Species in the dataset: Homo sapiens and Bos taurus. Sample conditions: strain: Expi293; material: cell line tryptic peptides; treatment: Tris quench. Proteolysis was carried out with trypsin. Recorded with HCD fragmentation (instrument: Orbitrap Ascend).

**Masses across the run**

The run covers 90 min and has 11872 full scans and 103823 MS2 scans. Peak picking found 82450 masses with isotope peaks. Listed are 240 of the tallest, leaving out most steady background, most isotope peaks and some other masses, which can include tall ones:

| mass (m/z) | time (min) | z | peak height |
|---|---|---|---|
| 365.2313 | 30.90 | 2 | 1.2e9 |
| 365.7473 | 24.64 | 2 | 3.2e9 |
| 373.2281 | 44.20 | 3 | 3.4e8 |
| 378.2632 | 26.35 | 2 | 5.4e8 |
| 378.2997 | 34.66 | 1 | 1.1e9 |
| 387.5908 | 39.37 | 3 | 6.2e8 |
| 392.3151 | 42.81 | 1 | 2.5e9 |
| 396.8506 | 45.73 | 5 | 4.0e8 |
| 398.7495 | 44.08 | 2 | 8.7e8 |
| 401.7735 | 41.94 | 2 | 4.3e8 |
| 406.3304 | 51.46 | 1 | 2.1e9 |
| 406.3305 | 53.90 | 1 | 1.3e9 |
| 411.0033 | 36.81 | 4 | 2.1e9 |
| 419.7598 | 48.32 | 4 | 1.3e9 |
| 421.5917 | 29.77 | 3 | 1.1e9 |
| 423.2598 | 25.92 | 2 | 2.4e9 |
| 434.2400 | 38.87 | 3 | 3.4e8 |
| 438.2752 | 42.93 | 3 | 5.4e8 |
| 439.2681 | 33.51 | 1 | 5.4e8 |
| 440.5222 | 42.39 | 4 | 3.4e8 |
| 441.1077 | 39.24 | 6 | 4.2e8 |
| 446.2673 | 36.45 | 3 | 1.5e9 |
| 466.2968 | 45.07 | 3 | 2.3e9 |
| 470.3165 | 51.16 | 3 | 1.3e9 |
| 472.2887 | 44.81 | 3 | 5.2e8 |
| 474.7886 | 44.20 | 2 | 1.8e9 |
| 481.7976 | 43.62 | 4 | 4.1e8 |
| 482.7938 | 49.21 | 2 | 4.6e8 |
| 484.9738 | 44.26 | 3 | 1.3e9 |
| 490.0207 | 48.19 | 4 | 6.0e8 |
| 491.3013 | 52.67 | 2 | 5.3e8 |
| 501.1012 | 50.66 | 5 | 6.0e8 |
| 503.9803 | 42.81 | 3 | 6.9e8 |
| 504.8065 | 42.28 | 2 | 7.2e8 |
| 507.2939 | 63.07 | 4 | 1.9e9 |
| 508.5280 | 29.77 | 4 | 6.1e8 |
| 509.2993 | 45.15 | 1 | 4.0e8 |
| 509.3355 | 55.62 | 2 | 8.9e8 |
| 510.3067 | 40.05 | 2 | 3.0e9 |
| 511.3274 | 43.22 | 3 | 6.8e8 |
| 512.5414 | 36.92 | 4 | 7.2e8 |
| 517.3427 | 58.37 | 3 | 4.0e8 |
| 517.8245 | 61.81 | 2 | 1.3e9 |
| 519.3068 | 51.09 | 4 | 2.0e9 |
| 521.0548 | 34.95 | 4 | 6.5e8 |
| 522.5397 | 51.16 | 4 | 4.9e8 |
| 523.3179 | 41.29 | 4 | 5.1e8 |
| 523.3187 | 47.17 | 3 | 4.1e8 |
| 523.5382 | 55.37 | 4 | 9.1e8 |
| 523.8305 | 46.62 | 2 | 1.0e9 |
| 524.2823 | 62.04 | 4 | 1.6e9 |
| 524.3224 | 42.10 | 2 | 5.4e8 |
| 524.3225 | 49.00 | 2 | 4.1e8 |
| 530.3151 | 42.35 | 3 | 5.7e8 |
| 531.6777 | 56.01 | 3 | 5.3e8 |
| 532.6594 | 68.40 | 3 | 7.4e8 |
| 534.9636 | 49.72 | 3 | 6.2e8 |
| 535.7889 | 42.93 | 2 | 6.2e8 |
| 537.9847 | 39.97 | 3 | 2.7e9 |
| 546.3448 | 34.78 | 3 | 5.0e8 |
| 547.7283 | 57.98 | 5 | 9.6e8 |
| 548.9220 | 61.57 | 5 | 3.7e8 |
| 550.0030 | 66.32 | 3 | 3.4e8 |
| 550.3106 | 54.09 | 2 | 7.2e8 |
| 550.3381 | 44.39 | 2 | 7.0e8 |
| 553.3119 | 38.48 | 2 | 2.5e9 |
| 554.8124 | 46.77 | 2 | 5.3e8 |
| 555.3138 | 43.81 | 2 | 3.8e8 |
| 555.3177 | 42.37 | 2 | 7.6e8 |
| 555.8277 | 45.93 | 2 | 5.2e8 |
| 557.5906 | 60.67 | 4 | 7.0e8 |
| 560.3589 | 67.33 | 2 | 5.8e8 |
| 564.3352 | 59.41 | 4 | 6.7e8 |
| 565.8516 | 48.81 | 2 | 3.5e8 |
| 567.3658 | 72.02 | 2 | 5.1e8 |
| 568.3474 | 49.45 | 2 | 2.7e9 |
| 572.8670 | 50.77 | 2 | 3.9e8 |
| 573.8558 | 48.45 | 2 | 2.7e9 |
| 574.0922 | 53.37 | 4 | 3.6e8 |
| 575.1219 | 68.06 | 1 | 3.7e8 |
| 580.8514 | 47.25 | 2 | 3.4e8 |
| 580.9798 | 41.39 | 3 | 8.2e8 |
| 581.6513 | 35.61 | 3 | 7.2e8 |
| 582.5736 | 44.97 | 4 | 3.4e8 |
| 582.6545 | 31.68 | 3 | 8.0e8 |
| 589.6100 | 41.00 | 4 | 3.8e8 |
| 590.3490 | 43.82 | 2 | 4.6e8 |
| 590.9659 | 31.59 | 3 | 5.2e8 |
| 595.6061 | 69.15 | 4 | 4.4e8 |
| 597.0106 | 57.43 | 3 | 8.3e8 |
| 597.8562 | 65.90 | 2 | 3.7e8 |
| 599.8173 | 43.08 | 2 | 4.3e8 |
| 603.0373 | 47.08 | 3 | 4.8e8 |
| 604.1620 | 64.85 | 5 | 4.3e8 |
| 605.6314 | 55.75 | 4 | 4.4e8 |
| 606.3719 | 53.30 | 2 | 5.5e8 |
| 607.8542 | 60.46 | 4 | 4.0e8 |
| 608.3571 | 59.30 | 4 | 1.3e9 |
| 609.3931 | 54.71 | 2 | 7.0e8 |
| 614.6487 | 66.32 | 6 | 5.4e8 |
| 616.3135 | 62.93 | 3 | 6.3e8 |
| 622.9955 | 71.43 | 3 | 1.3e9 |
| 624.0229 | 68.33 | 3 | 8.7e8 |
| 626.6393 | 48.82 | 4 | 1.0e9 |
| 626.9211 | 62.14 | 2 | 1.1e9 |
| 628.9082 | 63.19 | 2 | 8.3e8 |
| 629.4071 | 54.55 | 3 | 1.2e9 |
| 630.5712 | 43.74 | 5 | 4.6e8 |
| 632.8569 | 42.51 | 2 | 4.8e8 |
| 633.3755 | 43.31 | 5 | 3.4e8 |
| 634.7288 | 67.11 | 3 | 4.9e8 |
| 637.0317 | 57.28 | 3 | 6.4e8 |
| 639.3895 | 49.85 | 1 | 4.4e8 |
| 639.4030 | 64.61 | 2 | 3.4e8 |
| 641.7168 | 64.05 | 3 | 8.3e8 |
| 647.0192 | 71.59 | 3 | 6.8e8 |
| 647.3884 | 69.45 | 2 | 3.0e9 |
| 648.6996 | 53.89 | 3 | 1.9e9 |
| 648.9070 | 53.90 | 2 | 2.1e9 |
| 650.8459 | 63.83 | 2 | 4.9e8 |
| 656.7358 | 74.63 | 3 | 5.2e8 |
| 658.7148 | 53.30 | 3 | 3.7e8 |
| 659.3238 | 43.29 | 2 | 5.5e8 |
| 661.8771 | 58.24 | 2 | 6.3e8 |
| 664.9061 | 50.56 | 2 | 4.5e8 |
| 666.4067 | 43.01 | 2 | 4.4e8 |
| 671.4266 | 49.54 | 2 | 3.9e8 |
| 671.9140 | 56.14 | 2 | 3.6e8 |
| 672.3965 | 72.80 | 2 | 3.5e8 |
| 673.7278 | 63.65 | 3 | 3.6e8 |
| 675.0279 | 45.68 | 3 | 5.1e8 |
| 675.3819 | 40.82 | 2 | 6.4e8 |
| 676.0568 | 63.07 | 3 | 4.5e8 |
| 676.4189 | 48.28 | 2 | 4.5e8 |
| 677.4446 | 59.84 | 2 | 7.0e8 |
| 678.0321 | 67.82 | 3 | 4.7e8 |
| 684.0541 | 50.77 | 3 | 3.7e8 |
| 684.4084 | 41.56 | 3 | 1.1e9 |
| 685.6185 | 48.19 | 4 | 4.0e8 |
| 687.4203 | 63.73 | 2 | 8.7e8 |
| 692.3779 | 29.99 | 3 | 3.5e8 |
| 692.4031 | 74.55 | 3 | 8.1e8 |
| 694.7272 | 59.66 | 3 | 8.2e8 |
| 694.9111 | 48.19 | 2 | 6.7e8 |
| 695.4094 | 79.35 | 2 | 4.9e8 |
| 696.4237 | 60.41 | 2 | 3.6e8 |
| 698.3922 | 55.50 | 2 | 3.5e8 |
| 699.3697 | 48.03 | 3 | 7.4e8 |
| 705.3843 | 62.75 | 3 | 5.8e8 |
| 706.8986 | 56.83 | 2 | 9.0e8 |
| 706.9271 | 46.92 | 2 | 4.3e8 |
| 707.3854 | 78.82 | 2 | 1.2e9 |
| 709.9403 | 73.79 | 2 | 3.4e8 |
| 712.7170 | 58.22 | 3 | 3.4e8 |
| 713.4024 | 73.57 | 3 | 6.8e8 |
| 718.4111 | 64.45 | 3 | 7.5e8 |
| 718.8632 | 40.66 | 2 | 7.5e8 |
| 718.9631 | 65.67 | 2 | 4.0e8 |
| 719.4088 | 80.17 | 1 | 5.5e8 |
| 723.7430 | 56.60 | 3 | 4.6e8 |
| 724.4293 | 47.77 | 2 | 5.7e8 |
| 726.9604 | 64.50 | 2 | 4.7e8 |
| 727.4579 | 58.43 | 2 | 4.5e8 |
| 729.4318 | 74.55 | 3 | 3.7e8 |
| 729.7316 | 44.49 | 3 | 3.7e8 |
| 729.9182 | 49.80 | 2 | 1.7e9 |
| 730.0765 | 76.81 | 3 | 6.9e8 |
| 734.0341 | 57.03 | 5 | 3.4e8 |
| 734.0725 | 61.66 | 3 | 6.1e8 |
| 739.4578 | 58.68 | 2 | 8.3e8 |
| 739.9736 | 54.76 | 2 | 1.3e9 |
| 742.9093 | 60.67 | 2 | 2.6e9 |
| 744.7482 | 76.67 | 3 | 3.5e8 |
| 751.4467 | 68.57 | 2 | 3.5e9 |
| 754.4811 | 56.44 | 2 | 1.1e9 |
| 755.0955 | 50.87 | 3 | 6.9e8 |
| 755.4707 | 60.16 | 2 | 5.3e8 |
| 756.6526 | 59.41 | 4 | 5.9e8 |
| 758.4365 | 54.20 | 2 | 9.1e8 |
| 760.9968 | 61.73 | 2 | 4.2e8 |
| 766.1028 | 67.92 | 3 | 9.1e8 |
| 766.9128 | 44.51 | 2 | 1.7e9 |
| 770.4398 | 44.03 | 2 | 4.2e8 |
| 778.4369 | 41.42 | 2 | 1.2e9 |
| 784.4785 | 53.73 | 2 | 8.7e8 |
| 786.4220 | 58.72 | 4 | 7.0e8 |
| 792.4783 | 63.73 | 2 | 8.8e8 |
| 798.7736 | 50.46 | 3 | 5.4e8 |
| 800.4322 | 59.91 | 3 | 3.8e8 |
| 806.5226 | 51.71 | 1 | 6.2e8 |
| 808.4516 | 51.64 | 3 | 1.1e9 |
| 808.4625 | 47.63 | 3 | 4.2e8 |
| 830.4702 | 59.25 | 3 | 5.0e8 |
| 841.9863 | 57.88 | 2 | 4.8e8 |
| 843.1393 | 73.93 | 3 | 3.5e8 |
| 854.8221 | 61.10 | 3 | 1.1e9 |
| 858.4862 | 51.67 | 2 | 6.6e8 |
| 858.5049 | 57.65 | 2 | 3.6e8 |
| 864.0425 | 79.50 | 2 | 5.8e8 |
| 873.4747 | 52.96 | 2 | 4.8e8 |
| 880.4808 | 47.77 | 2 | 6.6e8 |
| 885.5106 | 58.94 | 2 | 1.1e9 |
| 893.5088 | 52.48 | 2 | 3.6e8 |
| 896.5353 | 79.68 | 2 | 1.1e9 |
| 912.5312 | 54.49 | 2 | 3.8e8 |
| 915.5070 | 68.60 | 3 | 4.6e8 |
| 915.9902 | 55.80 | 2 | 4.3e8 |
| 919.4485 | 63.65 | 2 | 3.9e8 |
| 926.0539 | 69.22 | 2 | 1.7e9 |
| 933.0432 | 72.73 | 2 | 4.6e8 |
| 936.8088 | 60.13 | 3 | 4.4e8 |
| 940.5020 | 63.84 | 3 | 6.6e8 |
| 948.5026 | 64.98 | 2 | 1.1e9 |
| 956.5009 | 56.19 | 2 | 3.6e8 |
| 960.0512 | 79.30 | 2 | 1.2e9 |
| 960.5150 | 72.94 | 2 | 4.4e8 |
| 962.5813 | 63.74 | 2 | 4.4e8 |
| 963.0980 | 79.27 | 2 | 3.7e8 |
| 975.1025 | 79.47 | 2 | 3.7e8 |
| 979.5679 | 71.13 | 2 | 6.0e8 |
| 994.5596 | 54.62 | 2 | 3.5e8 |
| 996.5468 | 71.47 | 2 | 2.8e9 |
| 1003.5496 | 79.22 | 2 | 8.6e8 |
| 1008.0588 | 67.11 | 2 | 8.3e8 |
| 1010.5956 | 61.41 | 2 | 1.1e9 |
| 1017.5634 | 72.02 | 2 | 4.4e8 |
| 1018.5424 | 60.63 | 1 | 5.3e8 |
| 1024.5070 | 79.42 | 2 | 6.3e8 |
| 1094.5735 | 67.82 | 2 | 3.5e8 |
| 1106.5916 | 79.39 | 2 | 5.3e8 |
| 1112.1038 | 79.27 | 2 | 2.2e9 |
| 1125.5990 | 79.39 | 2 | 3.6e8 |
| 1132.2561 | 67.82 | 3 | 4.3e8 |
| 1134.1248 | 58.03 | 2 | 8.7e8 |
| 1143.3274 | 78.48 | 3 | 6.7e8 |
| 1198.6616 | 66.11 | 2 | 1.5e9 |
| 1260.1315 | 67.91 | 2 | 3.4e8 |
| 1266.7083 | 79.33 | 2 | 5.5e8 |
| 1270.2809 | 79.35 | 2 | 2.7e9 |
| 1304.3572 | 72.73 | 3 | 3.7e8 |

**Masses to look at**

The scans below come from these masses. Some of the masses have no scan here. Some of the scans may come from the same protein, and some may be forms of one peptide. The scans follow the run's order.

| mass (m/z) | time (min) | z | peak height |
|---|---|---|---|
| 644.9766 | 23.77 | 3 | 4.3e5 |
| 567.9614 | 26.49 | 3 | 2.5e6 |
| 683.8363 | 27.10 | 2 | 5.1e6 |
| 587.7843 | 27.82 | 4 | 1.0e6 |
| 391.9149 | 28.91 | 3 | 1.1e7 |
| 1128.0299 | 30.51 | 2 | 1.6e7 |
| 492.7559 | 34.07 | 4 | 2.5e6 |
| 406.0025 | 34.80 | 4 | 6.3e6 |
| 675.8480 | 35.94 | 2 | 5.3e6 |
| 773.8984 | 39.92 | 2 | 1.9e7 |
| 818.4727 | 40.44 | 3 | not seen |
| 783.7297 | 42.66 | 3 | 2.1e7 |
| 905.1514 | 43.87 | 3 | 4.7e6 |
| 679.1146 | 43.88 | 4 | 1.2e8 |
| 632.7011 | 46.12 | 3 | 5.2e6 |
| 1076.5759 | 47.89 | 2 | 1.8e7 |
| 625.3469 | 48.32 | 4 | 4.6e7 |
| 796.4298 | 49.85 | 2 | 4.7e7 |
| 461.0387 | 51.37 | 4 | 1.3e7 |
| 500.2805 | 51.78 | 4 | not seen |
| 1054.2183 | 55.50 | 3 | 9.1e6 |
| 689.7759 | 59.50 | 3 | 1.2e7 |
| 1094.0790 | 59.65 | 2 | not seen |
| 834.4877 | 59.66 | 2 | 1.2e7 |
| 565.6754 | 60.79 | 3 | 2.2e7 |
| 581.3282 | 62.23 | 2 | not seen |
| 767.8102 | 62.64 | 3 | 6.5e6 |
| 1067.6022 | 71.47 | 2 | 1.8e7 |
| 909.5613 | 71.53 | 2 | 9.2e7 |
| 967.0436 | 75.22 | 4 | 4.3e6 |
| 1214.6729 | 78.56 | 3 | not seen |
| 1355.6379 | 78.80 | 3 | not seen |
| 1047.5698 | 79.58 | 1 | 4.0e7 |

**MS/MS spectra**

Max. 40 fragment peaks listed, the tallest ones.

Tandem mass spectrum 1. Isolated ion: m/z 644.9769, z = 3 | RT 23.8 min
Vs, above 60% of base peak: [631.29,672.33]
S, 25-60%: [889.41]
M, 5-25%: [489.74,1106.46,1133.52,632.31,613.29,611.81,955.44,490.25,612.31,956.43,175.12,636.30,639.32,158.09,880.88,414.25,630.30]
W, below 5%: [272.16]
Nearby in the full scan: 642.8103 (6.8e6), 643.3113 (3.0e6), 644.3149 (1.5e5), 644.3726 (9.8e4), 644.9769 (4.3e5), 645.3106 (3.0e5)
Potential peptides:
1. [TMTpro]-EEGSRDPADPSQQGR (60%)
Source protein: Pleckstrin homology domain-containing family G member 3 (PLEKHG3, A1L390), if the peptide is right
Peak annotations:
y1	175.12
y6	672.33
y9	955.44
b6^2	489.74
b9^2	631.29
y1-NH3	158.09

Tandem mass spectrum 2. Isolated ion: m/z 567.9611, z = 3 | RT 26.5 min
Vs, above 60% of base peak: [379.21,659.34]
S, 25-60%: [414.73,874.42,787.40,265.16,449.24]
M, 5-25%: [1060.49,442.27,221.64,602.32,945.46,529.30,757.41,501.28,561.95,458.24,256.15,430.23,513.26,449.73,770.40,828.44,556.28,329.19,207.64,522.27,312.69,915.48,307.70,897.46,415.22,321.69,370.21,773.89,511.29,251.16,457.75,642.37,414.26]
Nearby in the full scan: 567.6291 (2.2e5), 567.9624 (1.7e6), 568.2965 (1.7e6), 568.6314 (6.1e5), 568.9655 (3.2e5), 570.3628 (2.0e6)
Potential peptides:
1. [TMTpro]-HSLDASQGTATGPR (99%)
Source protein: Pyruvate dehydrogenase protein X component, mitochondrial (PDHX, O00330)
Peak annotations:
y3	329.19
y4	430.23
y5	501.28
y6	602.32
y7	659.34
y8	787.40
y9	874.42
y10	945.46
y11	1060.49
b1	442.27
b1^2	221.64
b2	529.30
b2^2	265.16
b3^2	321.69
b4	757.41
b4^2	379.21
b5	828.44
b5^2	414.73
b6	915.48
b6^2	458.24
b7^2	522.27
b2-H2O	511.29
b2-H2O^2	256.15
b3-H2O^2	312.69
b4-H2O^2	370.21
b6-H2O	897.46
b6-H2O^2	449.24
b7-H2O^2	513.26
parent-H2O^3	561.95

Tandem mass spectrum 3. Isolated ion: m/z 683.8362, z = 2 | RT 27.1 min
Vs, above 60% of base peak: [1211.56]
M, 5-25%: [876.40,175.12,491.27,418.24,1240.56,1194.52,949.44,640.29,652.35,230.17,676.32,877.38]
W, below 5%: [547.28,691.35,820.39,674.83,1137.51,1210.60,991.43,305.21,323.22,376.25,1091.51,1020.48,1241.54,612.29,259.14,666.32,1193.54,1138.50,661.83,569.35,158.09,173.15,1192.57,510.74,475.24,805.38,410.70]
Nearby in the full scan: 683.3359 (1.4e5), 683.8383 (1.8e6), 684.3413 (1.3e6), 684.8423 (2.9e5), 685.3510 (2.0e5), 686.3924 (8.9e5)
Potential peptides:
1. [TMTpro]-ADAEEEAATR (99%)
Source protein: Cytoplasmic dynein 1 intermediate chain 2 (DYNC1I2, Q13409)
Peak annotations:
y1	175.12
y4	418.24
y5	547.28
y6	676.32
y8	876.40
y9	991.43
b1	376.25
b2	491.27
b4	691.35
b5	820.39
b6	949.44
b7	1020.48
b8	1091.51
b9	1192.57
y1-NH3	158.09
y2-NH3	259.14
parent-H2O^2	674.83
intact tag	305.21

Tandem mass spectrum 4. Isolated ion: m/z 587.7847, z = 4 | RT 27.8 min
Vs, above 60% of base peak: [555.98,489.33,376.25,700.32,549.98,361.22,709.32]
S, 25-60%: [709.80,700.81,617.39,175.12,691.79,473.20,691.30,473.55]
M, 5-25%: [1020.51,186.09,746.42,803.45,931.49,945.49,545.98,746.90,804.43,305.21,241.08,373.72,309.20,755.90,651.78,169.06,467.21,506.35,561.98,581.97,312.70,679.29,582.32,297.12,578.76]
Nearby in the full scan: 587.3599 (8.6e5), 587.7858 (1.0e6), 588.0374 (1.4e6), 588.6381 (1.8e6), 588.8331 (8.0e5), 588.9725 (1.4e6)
Potential peptides:
1. [TMTpro]-ALQEGQPEEDETDDRRR (90%)
Source protein: Leukocyte receptor cluster member 1 (LENG1, Q96BZ8)
Peak annotations:
y1	175.12
y11^2	709.32
y11^3	473.20
b1	376.25
b2	489.33
b3	617.39
b4	746.42
b5	803.45
y10-H2O^2	651.78
y11-H2O^2	700.32
y11-NH3^2	700.81
internal-GQ	186.09
intact tag	305.21

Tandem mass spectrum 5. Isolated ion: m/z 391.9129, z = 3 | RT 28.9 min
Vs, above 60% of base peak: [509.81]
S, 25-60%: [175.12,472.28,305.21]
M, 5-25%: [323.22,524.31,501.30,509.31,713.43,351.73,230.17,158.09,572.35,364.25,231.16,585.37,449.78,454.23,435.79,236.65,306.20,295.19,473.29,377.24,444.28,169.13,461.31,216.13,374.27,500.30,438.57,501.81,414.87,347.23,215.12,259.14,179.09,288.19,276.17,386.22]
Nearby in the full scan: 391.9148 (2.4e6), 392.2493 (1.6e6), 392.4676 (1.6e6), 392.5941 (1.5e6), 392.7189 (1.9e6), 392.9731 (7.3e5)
Potential peptides:
1. [TMTpro]-RQLPVTR (98%)
Source protein: F-actin-capping protein subunit alpha-1 (CAPZA1, P52907) (or a close relative)
Peak annotations:
y1	175.12
y2	276.17
y4	472.28
y4^2	236.65
y5	585.37
y6	713.43
b1	461.31
b1^2	231.16
b2^2	295.19
b3^2	351.73
b5^2	449.78
b6^2	500.30
y1-NH3	158.09
y2-NH3	259.14
b2-NH3	572.35
intact tag	305.21

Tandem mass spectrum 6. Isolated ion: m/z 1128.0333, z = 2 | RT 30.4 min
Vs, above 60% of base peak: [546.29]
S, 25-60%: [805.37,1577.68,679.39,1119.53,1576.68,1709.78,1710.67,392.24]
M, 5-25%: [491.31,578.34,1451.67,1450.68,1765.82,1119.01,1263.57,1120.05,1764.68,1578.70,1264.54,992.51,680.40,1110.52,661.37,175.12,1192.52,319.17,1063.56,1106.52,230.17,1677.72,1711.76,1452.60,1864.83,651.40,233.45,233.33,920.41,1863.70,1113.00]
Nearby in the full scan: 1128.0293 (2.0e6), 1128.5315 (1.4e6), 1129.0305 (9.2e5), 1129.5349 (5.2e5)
Potential peptides:
1. [TMTpro]-SVSTPSEAGSQDSGDGAVGSR (99%)
Source protein: Cytoplasmic dynein 1 intermediate chain 2 (DYNC1I2, Q13409)
Peak annotations:
y1	175.12
y3	319.17
y6	546.29
y9	805.37
y10	920.41
y13	1192.52
y14	1263.57
y17	1576.68
y18	1677.72
b1	392.24
b2	491.31
b3	578.34
b4	679.39
b7	992.51
b8	1063.56
b12	1450.68
b15	1709.78
b4-H2O	661.37
a4	651.40
parent-H2O^2	1119.01
parent-NH3^2	1119.53
y17 M+1	1577.68

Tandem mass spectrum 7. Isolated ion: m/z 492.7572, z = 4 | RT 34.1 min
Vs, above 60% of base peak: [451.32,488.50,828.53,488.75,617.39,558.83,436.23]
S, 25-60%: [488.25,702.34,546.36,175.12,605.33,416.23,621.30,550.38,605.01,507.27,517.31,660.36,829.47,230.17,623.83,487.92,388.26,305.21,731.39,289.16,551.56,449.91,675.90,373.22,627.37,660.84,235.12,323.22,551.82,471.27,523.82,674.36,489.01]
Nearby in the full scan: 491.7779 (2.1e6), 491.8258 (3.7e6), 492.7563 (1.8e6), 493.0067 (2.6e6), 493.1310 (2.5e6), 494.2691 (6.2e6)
Potential peptides:
1. [TMTpro]-RRELEEETNAFNR (99%)
Source protein: Septin-8 (SEPTIN8, Q92599)
Peak annotations:
y1	175.12
y2	289.16
y3	436.23
y4	507.27
y5	621.30
b6^3	373.22
b7^2	623.83
b7^3	416.23
b8^2	674.36
b8^3	449.91
b9^2	731.39
b9^3	487.92
parent-H2O^4	488.25
parent-NH3^4	488.50
intact tag	305.21

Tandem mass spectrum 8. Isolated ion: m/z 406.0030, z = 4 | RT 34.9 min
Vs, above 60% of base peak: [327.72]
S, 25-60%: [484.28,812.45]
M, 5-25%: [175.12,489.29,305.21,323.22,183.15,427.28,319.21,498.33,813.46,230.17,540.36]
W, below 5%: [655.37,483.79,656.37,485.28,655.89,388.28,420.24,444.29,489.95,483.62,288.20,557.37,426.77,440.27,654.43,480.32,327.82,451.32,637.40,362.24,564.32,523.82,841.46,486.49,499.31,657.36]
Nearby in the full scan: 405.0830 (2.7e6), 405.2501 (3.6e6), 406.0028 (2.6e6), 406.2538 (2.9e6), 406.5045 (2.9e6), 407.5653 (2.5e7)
Potential peptides:
1. [TMTpro]-DK[TMTpro]DPILRR (95%)
Source protein: 26S proteasome non-ATPase regulatory subunit 1 (PSMD1, Q99460)
Peak annotations:
y1	175.12
y5^2	327.72
b1	420.24
b2^2	426.77
b3^2	484.28
y3-NH3	427.28
y4-NH3	540.36
y5-NH3^2	319.21
internal-PILR	480.32
intact tag	305.21

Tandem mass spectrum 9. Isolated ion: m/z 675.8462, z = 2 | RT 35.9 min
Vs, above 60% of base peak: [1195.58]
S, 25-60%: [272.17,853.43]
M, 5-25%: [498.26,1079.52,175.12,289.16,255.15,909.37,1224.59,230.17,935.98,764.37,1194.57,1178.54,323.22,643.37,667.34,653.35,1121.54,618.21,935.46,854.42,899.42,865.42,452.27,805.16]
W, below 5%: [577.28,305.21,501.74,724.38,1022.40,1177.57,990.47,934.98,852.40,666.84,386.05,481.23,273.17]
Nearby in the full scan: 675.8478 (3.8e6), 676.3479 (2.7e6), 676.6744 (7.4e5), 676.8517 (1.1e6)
Potential peptides:
1. [TMTpro]-FSNAEPEPR (99%)
Source protein: Septin-8 (SEPTIN8, Q92599)
Peak annotations:
y1	175.12
y2	272.17
y4	498.26
y8	899.42
b1	452.27
b3	653.35
b4	724.38
b5	853.43
b7	1079.52
y2-NH3	255.15
parent-H2O^2	666.84
parent-NH3^2	667.34
intact tag	305.21

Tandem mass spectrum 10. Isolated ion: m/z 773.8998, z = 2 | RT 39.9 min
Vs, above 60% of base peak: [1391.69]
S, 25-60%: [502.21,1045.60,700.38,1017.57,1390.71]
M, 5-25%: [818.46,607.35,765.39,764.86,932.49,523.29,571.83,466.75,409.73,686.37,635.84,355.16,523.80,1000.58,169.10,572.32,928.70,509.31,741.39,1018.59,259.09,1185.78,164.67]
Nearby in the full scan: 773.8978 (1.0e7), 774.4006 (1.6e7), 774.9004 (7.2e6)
Potential peptides:
1. [TMTpro]-RIEDNLPAGEE (95%)
Source protein: Trafficking protein particle complex subunit 3 (TRAPPC3, O43617)
Peak annotations:
y5	502.21
b4	818.46
b5	932.49
b5^2	466.75
b6	1045.60
b6^2	523.29
b7^2	571.83
b8^2	607.35
b9^2	635.84
b10^2	700.38
y2-H2O	259.09
parent-NH3^2	765.39
internal-PA	169.10
internal-PAGE	355.16

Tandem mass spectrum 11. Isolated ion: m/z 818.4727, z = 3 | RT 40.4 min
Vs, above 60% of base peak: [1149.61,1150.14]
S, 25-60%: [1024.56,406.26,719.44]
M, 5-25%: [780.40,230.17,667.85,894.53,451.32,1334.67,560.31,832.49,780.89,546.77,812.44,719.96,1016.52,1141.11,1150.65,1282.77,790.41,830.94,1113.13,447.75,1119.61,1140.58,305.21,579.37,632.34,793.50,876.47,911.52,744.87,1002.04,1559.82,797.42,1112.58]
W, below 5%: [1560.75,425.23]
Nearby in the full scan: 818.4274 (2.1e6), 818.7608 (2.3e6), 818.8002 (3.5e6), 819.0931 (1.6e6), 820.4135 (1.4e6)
Potential peptides:
1. [TMTpro]-TPEASPEPK[TMTpro]DQTLK[TMTpro] (90%)
Source protein: 26S proteasome non-ATPase regulatory subunit 1 (PSMD1, Q99460)
Peak annotations:
y1	451.32
y4	793.50
y7^2	719.44
y9^2	832.49
y11^2	911.52
y13^2	1024.56
b1	406.26
b3	632.34
b5	790.41
b7	1016.52
b10^2	830.94
b13^2	1002.04

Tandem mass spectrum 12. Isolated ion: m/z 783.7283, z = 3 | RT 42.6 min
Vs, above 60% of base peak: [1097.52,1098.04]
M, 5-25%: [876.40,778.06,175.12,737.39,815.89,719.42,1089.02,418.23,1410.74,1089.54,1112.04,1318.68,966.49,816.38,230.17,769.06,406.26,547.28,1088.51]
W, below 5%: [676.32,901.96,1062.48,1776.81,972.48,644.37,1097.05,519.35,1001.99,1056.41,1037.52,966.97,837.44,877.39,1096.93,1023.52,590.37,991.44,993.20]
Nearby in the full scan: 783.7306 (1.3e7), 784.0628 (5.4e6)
Against scan 3, this peptide measures about 982.51 Da heavier. Shared peaks include that scan's y1, y4, y5, y6, y8 and y9.
Potential peptides:
1. [TMTpro]-TLAEINANRADAEEEAATR (99%)
Source protein: Cytoplasmic dynein 1 intermediate chain 2 (DYNC1I2, Q13409)
Peak annotations:
y1	175.12
y4	418.23
y5	547.28
y6	676.32
y8	876.40
y9	991.44
y10	1062.48
y15^2	815.89
y18^2	972.48
b1	406.26
b2	519.35
b3	590.37
b4	719.42
b9^2	644.37
b11^2	737.39
b13^2	837.44
b14^2	901.96
b15^2	966.49
b16^2	1001.99
b17^2	1037.52
parent-NH3^3	778.06

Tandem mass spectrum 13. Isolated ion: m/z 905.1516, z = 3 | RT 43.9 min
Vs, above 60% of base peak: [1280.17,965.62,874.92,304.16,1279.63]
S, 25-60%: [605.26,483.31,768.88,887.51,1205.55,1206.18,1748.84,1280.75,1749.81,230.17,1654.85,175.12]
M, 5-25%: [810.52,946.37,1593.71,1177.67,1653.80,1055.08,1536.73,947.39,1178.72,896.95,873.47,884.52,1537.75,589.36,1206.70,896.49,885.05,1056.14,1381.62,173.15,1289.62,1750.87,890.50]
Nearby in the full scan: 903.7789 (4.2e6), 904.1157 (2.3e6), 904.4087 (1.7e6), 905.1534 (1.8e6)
Potential peptides:
1. [TMTpro]-IK[TMTpro]DPDASK[TMTpro]PEDWDER (90%)
Source protein: Calreticulin (CALR, P27797)
Peak annotations:
y1	175.12
y2	304.16
y4	605.26
y7	946.37
y10	1536.73
y10^2	768.88
y12	1748.84
y12^2	874.92
b3	965.62
b3^2	483.31
b5	1177.67
b5^2	589.36
b8^2	884.52
b11^2	1055.08

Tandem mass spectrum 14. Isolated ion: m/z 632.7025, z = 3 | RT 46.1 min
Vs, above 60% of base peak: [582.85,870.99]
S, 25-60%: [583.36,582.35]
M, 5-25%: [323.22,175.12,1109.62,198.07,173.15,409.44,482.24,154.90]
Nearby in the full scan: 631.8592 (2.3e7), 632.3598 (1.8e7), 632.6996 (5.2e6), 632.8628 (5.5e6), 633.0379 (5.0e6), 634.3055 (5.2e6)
Potential peptides: not identified

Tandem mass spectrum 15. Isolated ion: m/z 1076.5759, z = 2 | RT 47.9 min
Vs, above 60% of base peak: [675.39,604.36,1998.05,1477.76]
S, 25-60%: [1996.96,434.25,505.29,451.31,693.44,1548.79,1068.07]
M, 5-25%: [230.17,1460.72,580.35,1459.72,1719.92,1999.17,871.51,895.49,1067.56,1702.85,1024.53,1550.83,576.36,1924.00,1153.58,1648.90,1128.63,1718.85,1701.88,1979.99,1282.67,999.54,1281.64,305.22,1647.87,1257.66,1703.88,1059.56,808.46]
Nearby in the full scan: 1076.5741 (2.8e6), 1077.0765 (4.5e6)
Potential peptides:
1. [TMTpro]-EAVAPVQEESDLEK[TMTpro] (99%)
Source protein: Cytoplasmic dynein 1 intermediate chain 2 (DYNC1I2, Q13409)
Peak annotations:
y1	451.31
y2	580.35
y3	693.44
y4	808.46
y5	895.49
y6	1024.53
y7	1153.58
y8	1281.64
y10	1477.76
y11	1548.79
y12	1647.87
b1	434.25
b2	505.29
b3	604.36
b4	675.39
b6	871.51
b8	1128.63
b9	1257.66
b11	1459.72
y10-NH3	1460.72
y13-NH3	1701.88
a3	576.36
parent-H2O^2	1067.56
parent-NH3^2	1068.07

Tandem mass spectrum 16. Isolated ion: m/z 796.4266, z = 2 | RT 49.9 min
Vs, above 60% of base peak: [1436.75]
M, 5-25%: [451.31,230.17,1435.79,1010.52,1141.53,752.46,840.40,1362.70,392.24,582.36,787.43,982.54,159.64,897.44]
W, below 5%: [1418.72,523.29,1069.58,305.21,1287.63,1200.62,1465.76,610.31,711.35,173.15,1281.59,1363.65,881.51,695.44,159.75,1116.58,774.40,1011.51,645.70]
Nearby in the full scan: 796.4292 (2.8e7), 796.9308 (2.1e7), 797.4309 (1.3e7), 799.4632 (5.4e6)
Potential peptides:
1. [TMTpro]-SMSTEGLMK[TMTpro] (99%)
Source protein: Citrate synthase, mitochondrial (CS, O75390)
Peak annotations:
y1	451.31
y2	582.36
y3	695.44
y4	752.46
y5	881.51
y6	982.54
y7	1069.58
y8	1200.62
b1	392.24
b2	523.29
b3	610.31
b4	711.35
b5	840.40
b6	897.44
b7	1010.52
b8	1141.53
parent-H2O^2	787.43
intact tag	305.21

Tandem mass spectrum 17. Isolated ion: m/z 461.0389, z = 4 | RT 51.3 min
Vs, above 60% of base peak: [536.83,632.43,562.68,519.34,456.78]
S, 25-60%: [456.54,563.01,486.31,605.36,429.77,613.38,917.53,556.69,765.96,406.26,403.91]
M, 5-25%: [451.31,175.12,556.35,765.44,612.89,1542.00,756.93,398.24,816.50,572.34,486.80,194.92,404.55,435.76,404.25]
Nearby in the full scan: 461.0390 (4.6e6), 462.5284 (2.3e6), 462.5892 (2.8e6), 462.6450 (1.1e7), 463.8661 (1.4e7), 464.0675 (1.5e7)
Potential peptides: no reliable match

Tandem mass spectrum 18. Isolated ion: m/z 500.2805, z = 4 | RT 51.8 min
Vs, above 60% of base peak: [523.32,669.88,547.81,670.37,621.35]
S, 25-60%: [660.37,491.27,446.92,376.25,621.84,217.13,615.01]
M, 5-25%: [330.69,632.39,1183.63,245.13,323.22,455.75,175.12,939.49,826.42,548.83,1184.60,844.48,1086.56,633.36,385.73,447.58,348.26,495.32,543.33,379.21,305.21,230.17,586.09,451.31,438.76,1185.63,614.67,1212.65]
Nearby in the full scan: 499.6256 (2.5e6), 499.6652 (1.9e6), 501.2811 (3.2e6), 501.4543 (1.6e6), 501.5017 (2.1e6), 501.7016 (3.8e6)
Potential peptides: no confident match

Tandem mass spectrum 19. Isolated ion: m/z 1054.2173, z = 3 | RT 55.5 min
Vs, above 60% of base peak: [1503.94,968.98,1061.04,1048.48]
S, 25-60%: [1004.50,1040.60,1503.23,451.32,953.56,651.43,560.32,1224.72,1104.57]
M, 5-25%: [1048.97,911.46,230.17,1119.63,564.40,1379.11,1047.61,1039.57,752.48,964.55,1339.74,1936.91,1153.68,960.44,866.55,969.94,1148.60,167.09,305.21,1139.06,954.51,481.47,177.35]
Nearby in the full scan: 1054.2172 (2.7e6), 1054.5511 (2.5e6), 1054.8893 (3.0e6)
Potential peptides:
1. [TMTpro]-VLFRPSDTANSSNQDALSSNTSLK[TMTpro] (90%)
Source protein: ER membrane protein complex subunit 5 (MMGT1, Q8N4V1)
Peak annotations:
y1	451.32
y2	564.40
y3	651.43
y4	752.48
y6	953.56
y7	1040.60
y8	1153.68
y9	1224.72
y10	1339.74
b7	1119.63
b7^2	560.32
b14^2	911.46
b15^2	968.98
b16^2	1004.50
b17^2	1061.04
b18^2	1104.57
b19-H2O^2	1139.06

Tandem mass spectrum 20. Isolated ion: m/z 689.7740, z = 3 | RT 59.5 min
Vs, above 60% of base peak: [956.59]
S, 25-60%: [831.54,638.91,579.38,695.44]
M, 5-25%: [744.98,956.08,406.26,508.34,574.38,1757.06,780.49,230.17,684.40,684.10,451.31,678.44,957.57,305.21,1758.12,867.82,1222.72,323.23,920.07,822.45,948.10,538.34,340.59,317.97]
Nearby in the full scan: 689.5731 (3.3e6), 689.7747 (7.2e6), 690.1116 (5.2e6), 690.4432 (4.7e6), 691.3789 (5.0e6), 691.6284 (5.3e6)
Potential peptides:
1. [TMTpro]-TPIK[TMTpro]VELVAGK[TMTpro] (99%)
Source protein: CDGSH iron-sulfur domain-containing protein 3, mitochondrial (CISD3, P0C7P0)
Peak annotations:
y1	451.31
y2	508.34
y3	579.38
y4	678.44
y10^2	831.54
b1	406.26
b5^2	574.38
b6^2	638.91
b7^2	695.44
b8^2	744.98
b9^2	780.49
parent-NH3^3	684.10
intact tag	305.21

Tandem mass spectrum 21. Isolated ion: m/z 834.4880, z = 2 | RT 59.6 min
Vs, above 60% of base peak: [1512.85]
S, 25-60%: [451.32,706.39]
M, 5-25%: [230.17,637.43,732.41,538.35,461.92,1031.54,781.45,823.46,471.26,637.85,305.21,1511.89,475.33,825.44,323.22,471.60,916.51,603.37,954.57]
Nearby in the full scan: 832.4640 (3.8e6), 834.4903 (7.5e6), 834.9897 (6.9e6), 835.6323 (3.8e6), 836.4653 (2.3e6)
Potential peptides:
1. [TMTpro]-GIQEIADSVK[TMTpro] (65%)
2. [TMTpro]-GLQEIADSVK[TMTpro] (10%)
Source protein: Pyruvate dehydrogenase protein X component, mitochondrial (PDHX, O00330), if the peptide is right
Peak annotations, taking the likeliest candidate:
y1	451.32
y3	637.43
y5	823.46
b2	475.33
b3	603.37
b4	732.41
b7	1031.54

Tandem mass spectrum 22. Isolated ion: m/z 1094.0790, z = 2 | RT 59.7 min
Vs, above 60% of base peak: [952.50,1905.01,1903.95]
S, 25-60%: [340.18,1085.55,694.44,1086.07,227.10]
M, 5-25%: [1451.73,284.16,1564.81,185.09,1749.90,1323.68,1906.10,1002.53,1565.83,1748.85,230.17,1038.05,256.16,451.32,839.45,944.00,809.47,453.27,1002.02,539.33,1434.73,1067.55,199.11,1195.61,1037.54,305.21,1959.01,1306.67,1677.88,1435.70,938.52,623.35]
Potential peptides:
1. [Acetyl]-AAVPELLQQQEEDRSK[TMTpro] (99%)
Source protein: Sorting nexin-5 (SNX5, Q9Y5X3)
Peak annotations:
y1	451.32
y3	694.44
y4	809.47
y5	938.52
y6	1067.55
y7	1195.61
y8	1323.68
y9	1451.73
y10	1564.81
y11	1677.88
y11^2	839.45
y13^2	952.50
y14^2	1002.02
y15^2	1037.54
b2	185.09
b3	284.16
b6	623.35
y9-NH3	1434.73
y13-NH3^2	944.00
a3	256.16
parent-NH3^2	1085.55
internal-PE	227.10
internal-PEL	340.18
internal-PELL	453.27
intact tag	305.21

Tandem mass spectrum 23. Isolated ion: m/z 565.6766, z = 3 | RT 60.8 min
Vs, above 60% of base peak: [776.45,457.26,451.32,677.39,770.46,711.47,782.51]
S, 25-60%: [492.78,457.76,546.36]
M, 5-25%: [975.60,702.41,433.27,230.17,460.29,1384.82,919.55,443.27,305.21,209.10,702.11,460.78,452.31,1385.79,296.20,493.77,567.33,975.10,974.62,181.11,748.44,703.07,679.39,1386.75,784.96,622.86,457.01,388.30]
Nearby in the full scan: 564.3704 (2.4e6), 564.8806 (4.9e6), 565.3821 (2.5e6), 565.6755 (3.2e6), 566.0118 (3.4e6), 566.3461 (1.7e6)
Potential peptides:
1. [TMTpro]-QLMVHAFIK[TMTpro] (99%)
Source protein: Dual specificity mitogen-activated protein kinase kinase 1 (MAP2K1, Q02750)
Peak annotations:
y1	451.32
y3	711.47
y4	782.51
y5	919.55
y5^2	460.29
b1	433.27
b2	546.36
b3	677.39
b4	776.45
b5^2	457.26
b6^2	492.78
b8^2	622.86
internal-HA-CO	181.11
internal-HA	209.10
intact tag	305.21

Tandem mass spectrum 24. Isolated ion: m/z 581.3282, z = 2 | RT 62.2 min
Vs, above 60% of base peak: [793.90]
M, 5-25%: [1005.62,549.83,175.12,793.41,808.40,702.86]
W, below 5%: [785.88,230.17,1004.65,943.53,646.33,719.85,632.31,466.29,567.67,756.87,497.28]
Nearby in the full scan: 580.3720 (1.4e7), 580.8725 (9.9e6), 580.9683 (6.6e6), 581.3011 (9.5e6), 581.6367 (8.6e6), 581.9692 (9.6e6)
Potential peptides: none found

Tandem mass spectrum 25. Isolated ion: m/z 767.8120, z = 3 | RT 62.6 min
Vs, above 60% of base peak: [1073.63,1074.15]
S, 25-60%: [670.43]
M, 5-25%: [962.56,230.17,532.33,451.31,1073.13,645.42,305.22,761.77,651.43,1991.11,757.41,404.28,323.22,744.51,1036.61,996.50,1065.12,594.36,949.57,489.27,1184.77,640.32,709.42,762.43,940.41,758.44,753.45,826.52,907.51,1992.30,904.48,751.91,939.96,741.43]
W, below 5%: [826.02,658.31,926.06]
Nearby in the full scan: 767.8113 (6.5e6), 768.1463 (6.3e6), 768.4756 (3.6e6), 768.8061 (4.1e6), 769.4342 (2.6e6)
Potential peptides:
1. [TMTpro]-VQIVYK[TMTpro]PVDLSK[TMTpro] (99%)
Source protein: Microtubule-associated protein tau (MAPT, P10636)
Peak annotations:
y1	451.31
y3	651.43
y11^2	949.57
b1	404.28
b2	532.33
b3	645.42
b4	744.51
b6^2	670.43
b9^2	826.02
b11^2	926.06
b9^2 M+1	826.52

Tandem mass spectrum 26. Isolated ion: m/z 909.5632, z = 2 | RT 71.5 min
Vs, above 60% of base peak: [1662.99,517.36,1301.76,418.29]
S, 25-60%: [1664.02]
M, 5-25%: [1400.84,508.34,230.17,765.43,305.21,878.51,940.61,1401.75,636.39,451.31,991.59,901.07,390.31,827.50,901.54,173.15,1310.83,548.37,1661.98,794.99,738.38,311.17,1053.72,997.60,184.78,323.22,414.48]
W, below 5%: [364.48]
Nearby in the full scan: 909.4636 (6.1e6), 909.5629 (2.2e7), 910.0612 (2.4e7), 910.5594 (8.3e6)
Potential peptides:
1. [TMTpro]-IVPNVLLEQGK[TMTpro] (99%)
Source protein: Citrate synthase, mitochondrial (CS, O75390)
Peak annotations:
y1	451.31
y2	508.34
y3	636.39
y4	765.43
y5	878.51
y6	991.59
y9	1301.76
y10	1400.84
b1	418.29
b2	517.36
b6	940.61
a1	390.31
internal-VPN	311.17
intact tag	305.21

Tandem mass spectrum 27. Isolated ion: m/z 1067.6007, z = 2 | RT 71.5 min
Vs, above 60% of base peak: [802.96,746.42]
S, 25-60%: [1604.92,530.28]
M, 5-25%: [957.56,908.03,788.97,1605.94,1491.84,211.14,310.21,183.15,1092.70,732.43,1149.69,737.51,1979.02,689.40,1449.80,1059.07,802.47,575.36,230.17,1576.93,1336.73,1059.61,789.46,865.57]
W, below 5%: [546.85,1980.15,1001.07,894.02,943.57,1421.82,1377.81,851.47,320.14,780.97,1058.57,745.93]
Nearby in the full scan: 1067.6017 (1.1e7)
Potential peptides: unknown

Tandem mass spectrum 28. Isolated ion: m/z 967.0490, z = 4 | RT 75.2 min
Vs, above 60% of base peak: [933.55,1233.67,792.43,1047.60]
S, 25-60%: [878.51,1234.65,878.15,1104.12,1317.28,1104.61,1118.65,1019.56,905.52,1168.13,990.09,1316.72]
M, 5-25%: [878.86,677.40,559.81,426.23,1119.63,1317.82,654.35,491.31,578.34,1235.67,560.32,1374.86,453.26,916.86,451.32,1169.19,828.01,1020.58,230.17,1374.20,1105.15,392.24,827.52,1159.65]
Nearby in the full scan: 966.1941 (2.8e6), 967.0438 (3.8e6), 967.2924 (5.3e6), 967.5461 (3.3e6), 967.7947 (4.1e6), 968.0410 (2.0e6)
Potential peptides:
1. [TMTpro]-SVSVDLNVDPSLQIDIPDALSERDK[TMTpro]VK[TMTpro] (90%)
Source protein: Sorting nexin-5 (SNX5, Q9Y5X3)
Peak annotations:
y1	451.32
y9^2	827.52
y11^2	933.55
y12^2	990.09
y13^2	1047.60
y14^2	1104.12
y18^3	878.15
b1	392.24
b2	491.31
b3	578.34
b5	792.43
b6	905.52
b7	1019.56
b8	1118.65
b9	1233.67
y15-NH3^2	1159.65
b3-H2O	560.32
internal-PSLQ	426.23

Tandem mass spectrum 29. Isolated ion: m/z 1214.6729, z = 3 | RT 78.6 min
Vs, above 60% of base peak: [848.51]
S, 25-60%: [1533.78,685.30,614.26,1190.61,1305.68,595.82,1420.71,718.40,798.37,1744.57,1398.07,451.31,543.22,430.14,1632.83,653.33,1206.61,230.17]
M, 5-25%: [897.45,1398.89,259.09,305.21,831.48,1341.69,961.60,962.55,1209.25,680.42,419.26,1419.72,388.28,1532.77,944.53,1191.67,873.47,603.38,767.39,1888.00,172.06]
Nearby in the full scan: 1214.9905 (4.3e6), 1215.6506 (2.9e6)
Potential peptides:
1. [TMTpro]-NIADLMTQAGVEELESENK[TMTpro]IPATQK[TMTpro] (90%)
Source protein: Heat shock factor-binding protein 1 (HSBP1, O75506)
Peak annotations:
y1	451.31
y3	680.42
y5	848.51
y6	961.60
b1	419.26
b3	603.38
b4	718.40
b5	831.48
b6-H2O	944.53

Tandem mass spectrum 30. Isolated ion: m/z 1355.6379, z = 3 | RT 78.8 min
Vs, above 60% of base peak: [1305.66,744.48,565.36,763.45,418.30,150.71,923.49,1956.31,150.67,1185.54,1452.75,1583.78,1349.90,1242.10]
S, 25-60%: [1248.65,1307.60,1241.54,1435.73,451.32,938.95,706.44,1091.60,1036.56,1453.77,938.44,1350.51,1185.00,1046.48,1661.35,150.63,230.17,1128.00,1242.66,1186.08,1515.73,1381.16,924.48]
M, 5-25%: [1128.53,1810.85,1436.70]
Potential peptides:
1. [TMTpro]-LFPNSLDQTDMHGDSEYNIMFGPDIC[Carbamidomethyl]GPGTK[TMTpro] (99%)
Source protein: Calreticulin (CALR, P27797)
Peak annotations:
y1	451.32
y4	706.44
y5	763.45
y6	923.49
y7	1036.56
y9	1248.65
y10	1305.66
y11	1452.75
y12	1583.78
b1	418.30
b2	565.36
b7	1091.60
b10	1435.73
b14^2	938.44
b16^2	1046.48
b17^2	1128.00

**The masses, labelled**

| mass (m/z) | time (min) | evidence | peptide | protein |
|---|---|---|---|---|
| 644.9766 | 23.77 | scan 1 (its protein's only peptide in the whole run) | [TMTpro]-EEGSRDPADPSQQGR (uncertain) | PLEKHG3, if the peptide is right (rests on one peptide) |
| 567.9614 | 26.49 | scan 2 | [TMTpro]-HSLDASQGTATGPR | PDHX |
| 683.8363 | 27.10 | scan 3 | [TMTpro]-ADAEEEAATR | DYNC1I2 |
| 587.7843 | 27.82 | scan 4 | [TMTpro]-ALQEGQPEEDETDDRRR | LENG1 |
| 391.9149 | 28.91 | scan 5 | [TMTpro]-RQLPVTR | CAPZA1 (or a close relative) |
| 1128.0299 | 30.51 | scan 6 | [TMTpro]-SVSTPSEAGSQDSGDGAVGSR | DYNC1I2 |
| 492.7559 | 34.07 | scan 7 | [TMTpro]-RRELEEETNAFNR | SEPTIN8 |
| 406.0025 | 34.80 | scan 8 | [TMTpro]-DK[TMTpro]DPILRR | PSMD1 |
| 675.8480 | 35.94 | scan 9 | [TMTpro]-FSNAEPEPR | SEPTIN8 |
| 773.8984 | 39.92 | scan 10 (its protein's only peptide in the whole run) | [TMTpro]-RIEDNLPAGEE | TRAPPC3 (rests on one peptide) |
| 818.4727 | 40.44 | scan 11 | [TMTpro]-TPEASPEPK[TMTpro]DQTLK[TMTpro] | PSMD1 |
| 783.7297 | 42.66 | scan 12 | [TMTpro]-TLAEINANRADAEEEAATR | DYNC1I2 |
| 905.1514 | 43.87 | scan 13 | [TMTpro]-IK[TMTpro]DPDASK[TMTpro]PEDWDER | CALR |
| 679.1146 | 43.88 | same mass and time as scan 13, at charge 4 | [TMTpro]-IK[TMTpro]DPDASK[TMTpro]PEDWDER | CALR |
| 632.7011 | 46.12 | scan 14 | unassigned | - |
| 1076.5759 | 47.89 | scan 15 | [TMTpro]-EAVAPVQEESDLEK[TMTpro] | DYNC1I2 |
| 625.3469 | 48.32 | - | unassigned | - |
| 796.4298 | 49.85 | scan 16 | [TMTpro]-SMSTEGLMK[TMTpro] | CS |
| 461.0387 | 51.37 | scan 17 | unassigned | - |
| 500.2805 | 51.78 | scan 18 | unassigned | - |
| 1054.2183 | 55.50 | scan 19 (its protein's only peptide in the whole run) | [TMTpro]-VLFRPSDTANSSNQDALSSNTSLK[TMTpro] | MMGT1 (rests on one peptide) |
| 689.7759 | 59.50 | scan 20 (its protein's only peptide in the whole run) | [TMTpro]-TPIK[TMTpro]VELVAGK[TMTpro] | CISD3 (rests on one peptide) |
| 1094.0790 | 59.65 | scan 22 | [Acetyl]-AAVPELLQQQEEDRSK[TMTpro] | SNX5 |
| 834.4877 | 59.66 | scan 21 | [TMTpro]-GIQEIADSVK[TMTpro] (uncertain) | PDHX, if the peptide is right |
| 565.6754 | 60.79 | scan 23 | [TMTpro]-QLMVHAFIK[TMTpro] | MAP2K1 |
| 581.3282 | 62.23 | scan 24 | unassigned | - |
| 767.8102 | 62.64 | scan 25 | [TMTpro]-VQIVYK[TMTpro]PVDLSK[TMTpro] | MAPT |
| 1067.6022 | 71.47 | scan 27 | unassigned | - |
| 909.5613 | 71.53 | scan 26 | [TMTpro]-IVPNVLLEQGK[TMTpro] | CS |
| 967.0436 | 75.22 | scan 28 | [TMTpro]-SVSVDLNVDPSLQIDIPDALSERDK[TMTpro]VK[TMTpro] | SNX5 |
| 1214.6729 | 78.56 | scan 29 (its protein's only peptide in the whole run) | [TMTpro]-NIADLMTQAGVEELESENK[TMTpro]IPATQK[TMTpro] | HSBP1 (rests on one peptide) |
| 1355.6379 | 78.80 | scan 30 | [TMTpro]-LFPNSLDQTDMHGDSEYNIMFGPDIC[Carbamidomethyl]GPGTK[TMTpro] | CALR |
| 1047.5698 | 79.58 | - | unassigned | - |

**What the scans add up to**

- Scans 3, 6, 12 and 15: 4 peptides of Cytoplasmic dynein 1 intermediate chain 2 (DYNC1I2, Q13409). These scans cover residues 42-55, 92-112 and 617-635 of its 638 residues.
- Scans 7 and 9: 2 peptides of Septin-8 (SEPTIN8, Q92599). These scans cover residues 9-17 and 388-400 of its 483 residues.
- Scans 8 and 11: 2 peptides of 26S proteasome non-ATPase regulatory subunit 1 (PSMD1, Q99460). These scans cover residues 311-324 and 573-580 of its 953 residues.
- Scans 13 and 30: 2 peptides of Calreticulin (CALR, P27797). These scans cover residues 112-142 and 208-222 of its 417 residues.
- Scans 16 and 26: 2 peptides of Citrate synthase, mitochondrial (CS, O75390). These scans cover residues 383-393 and 451-459 of its 466 residues.
- Scans 22 and 28: 2 peptides of Sorting nexin-5 (SNX5, Q9Y5X3). These scans cover residues 2-17 and 20-46 of its 404 residues.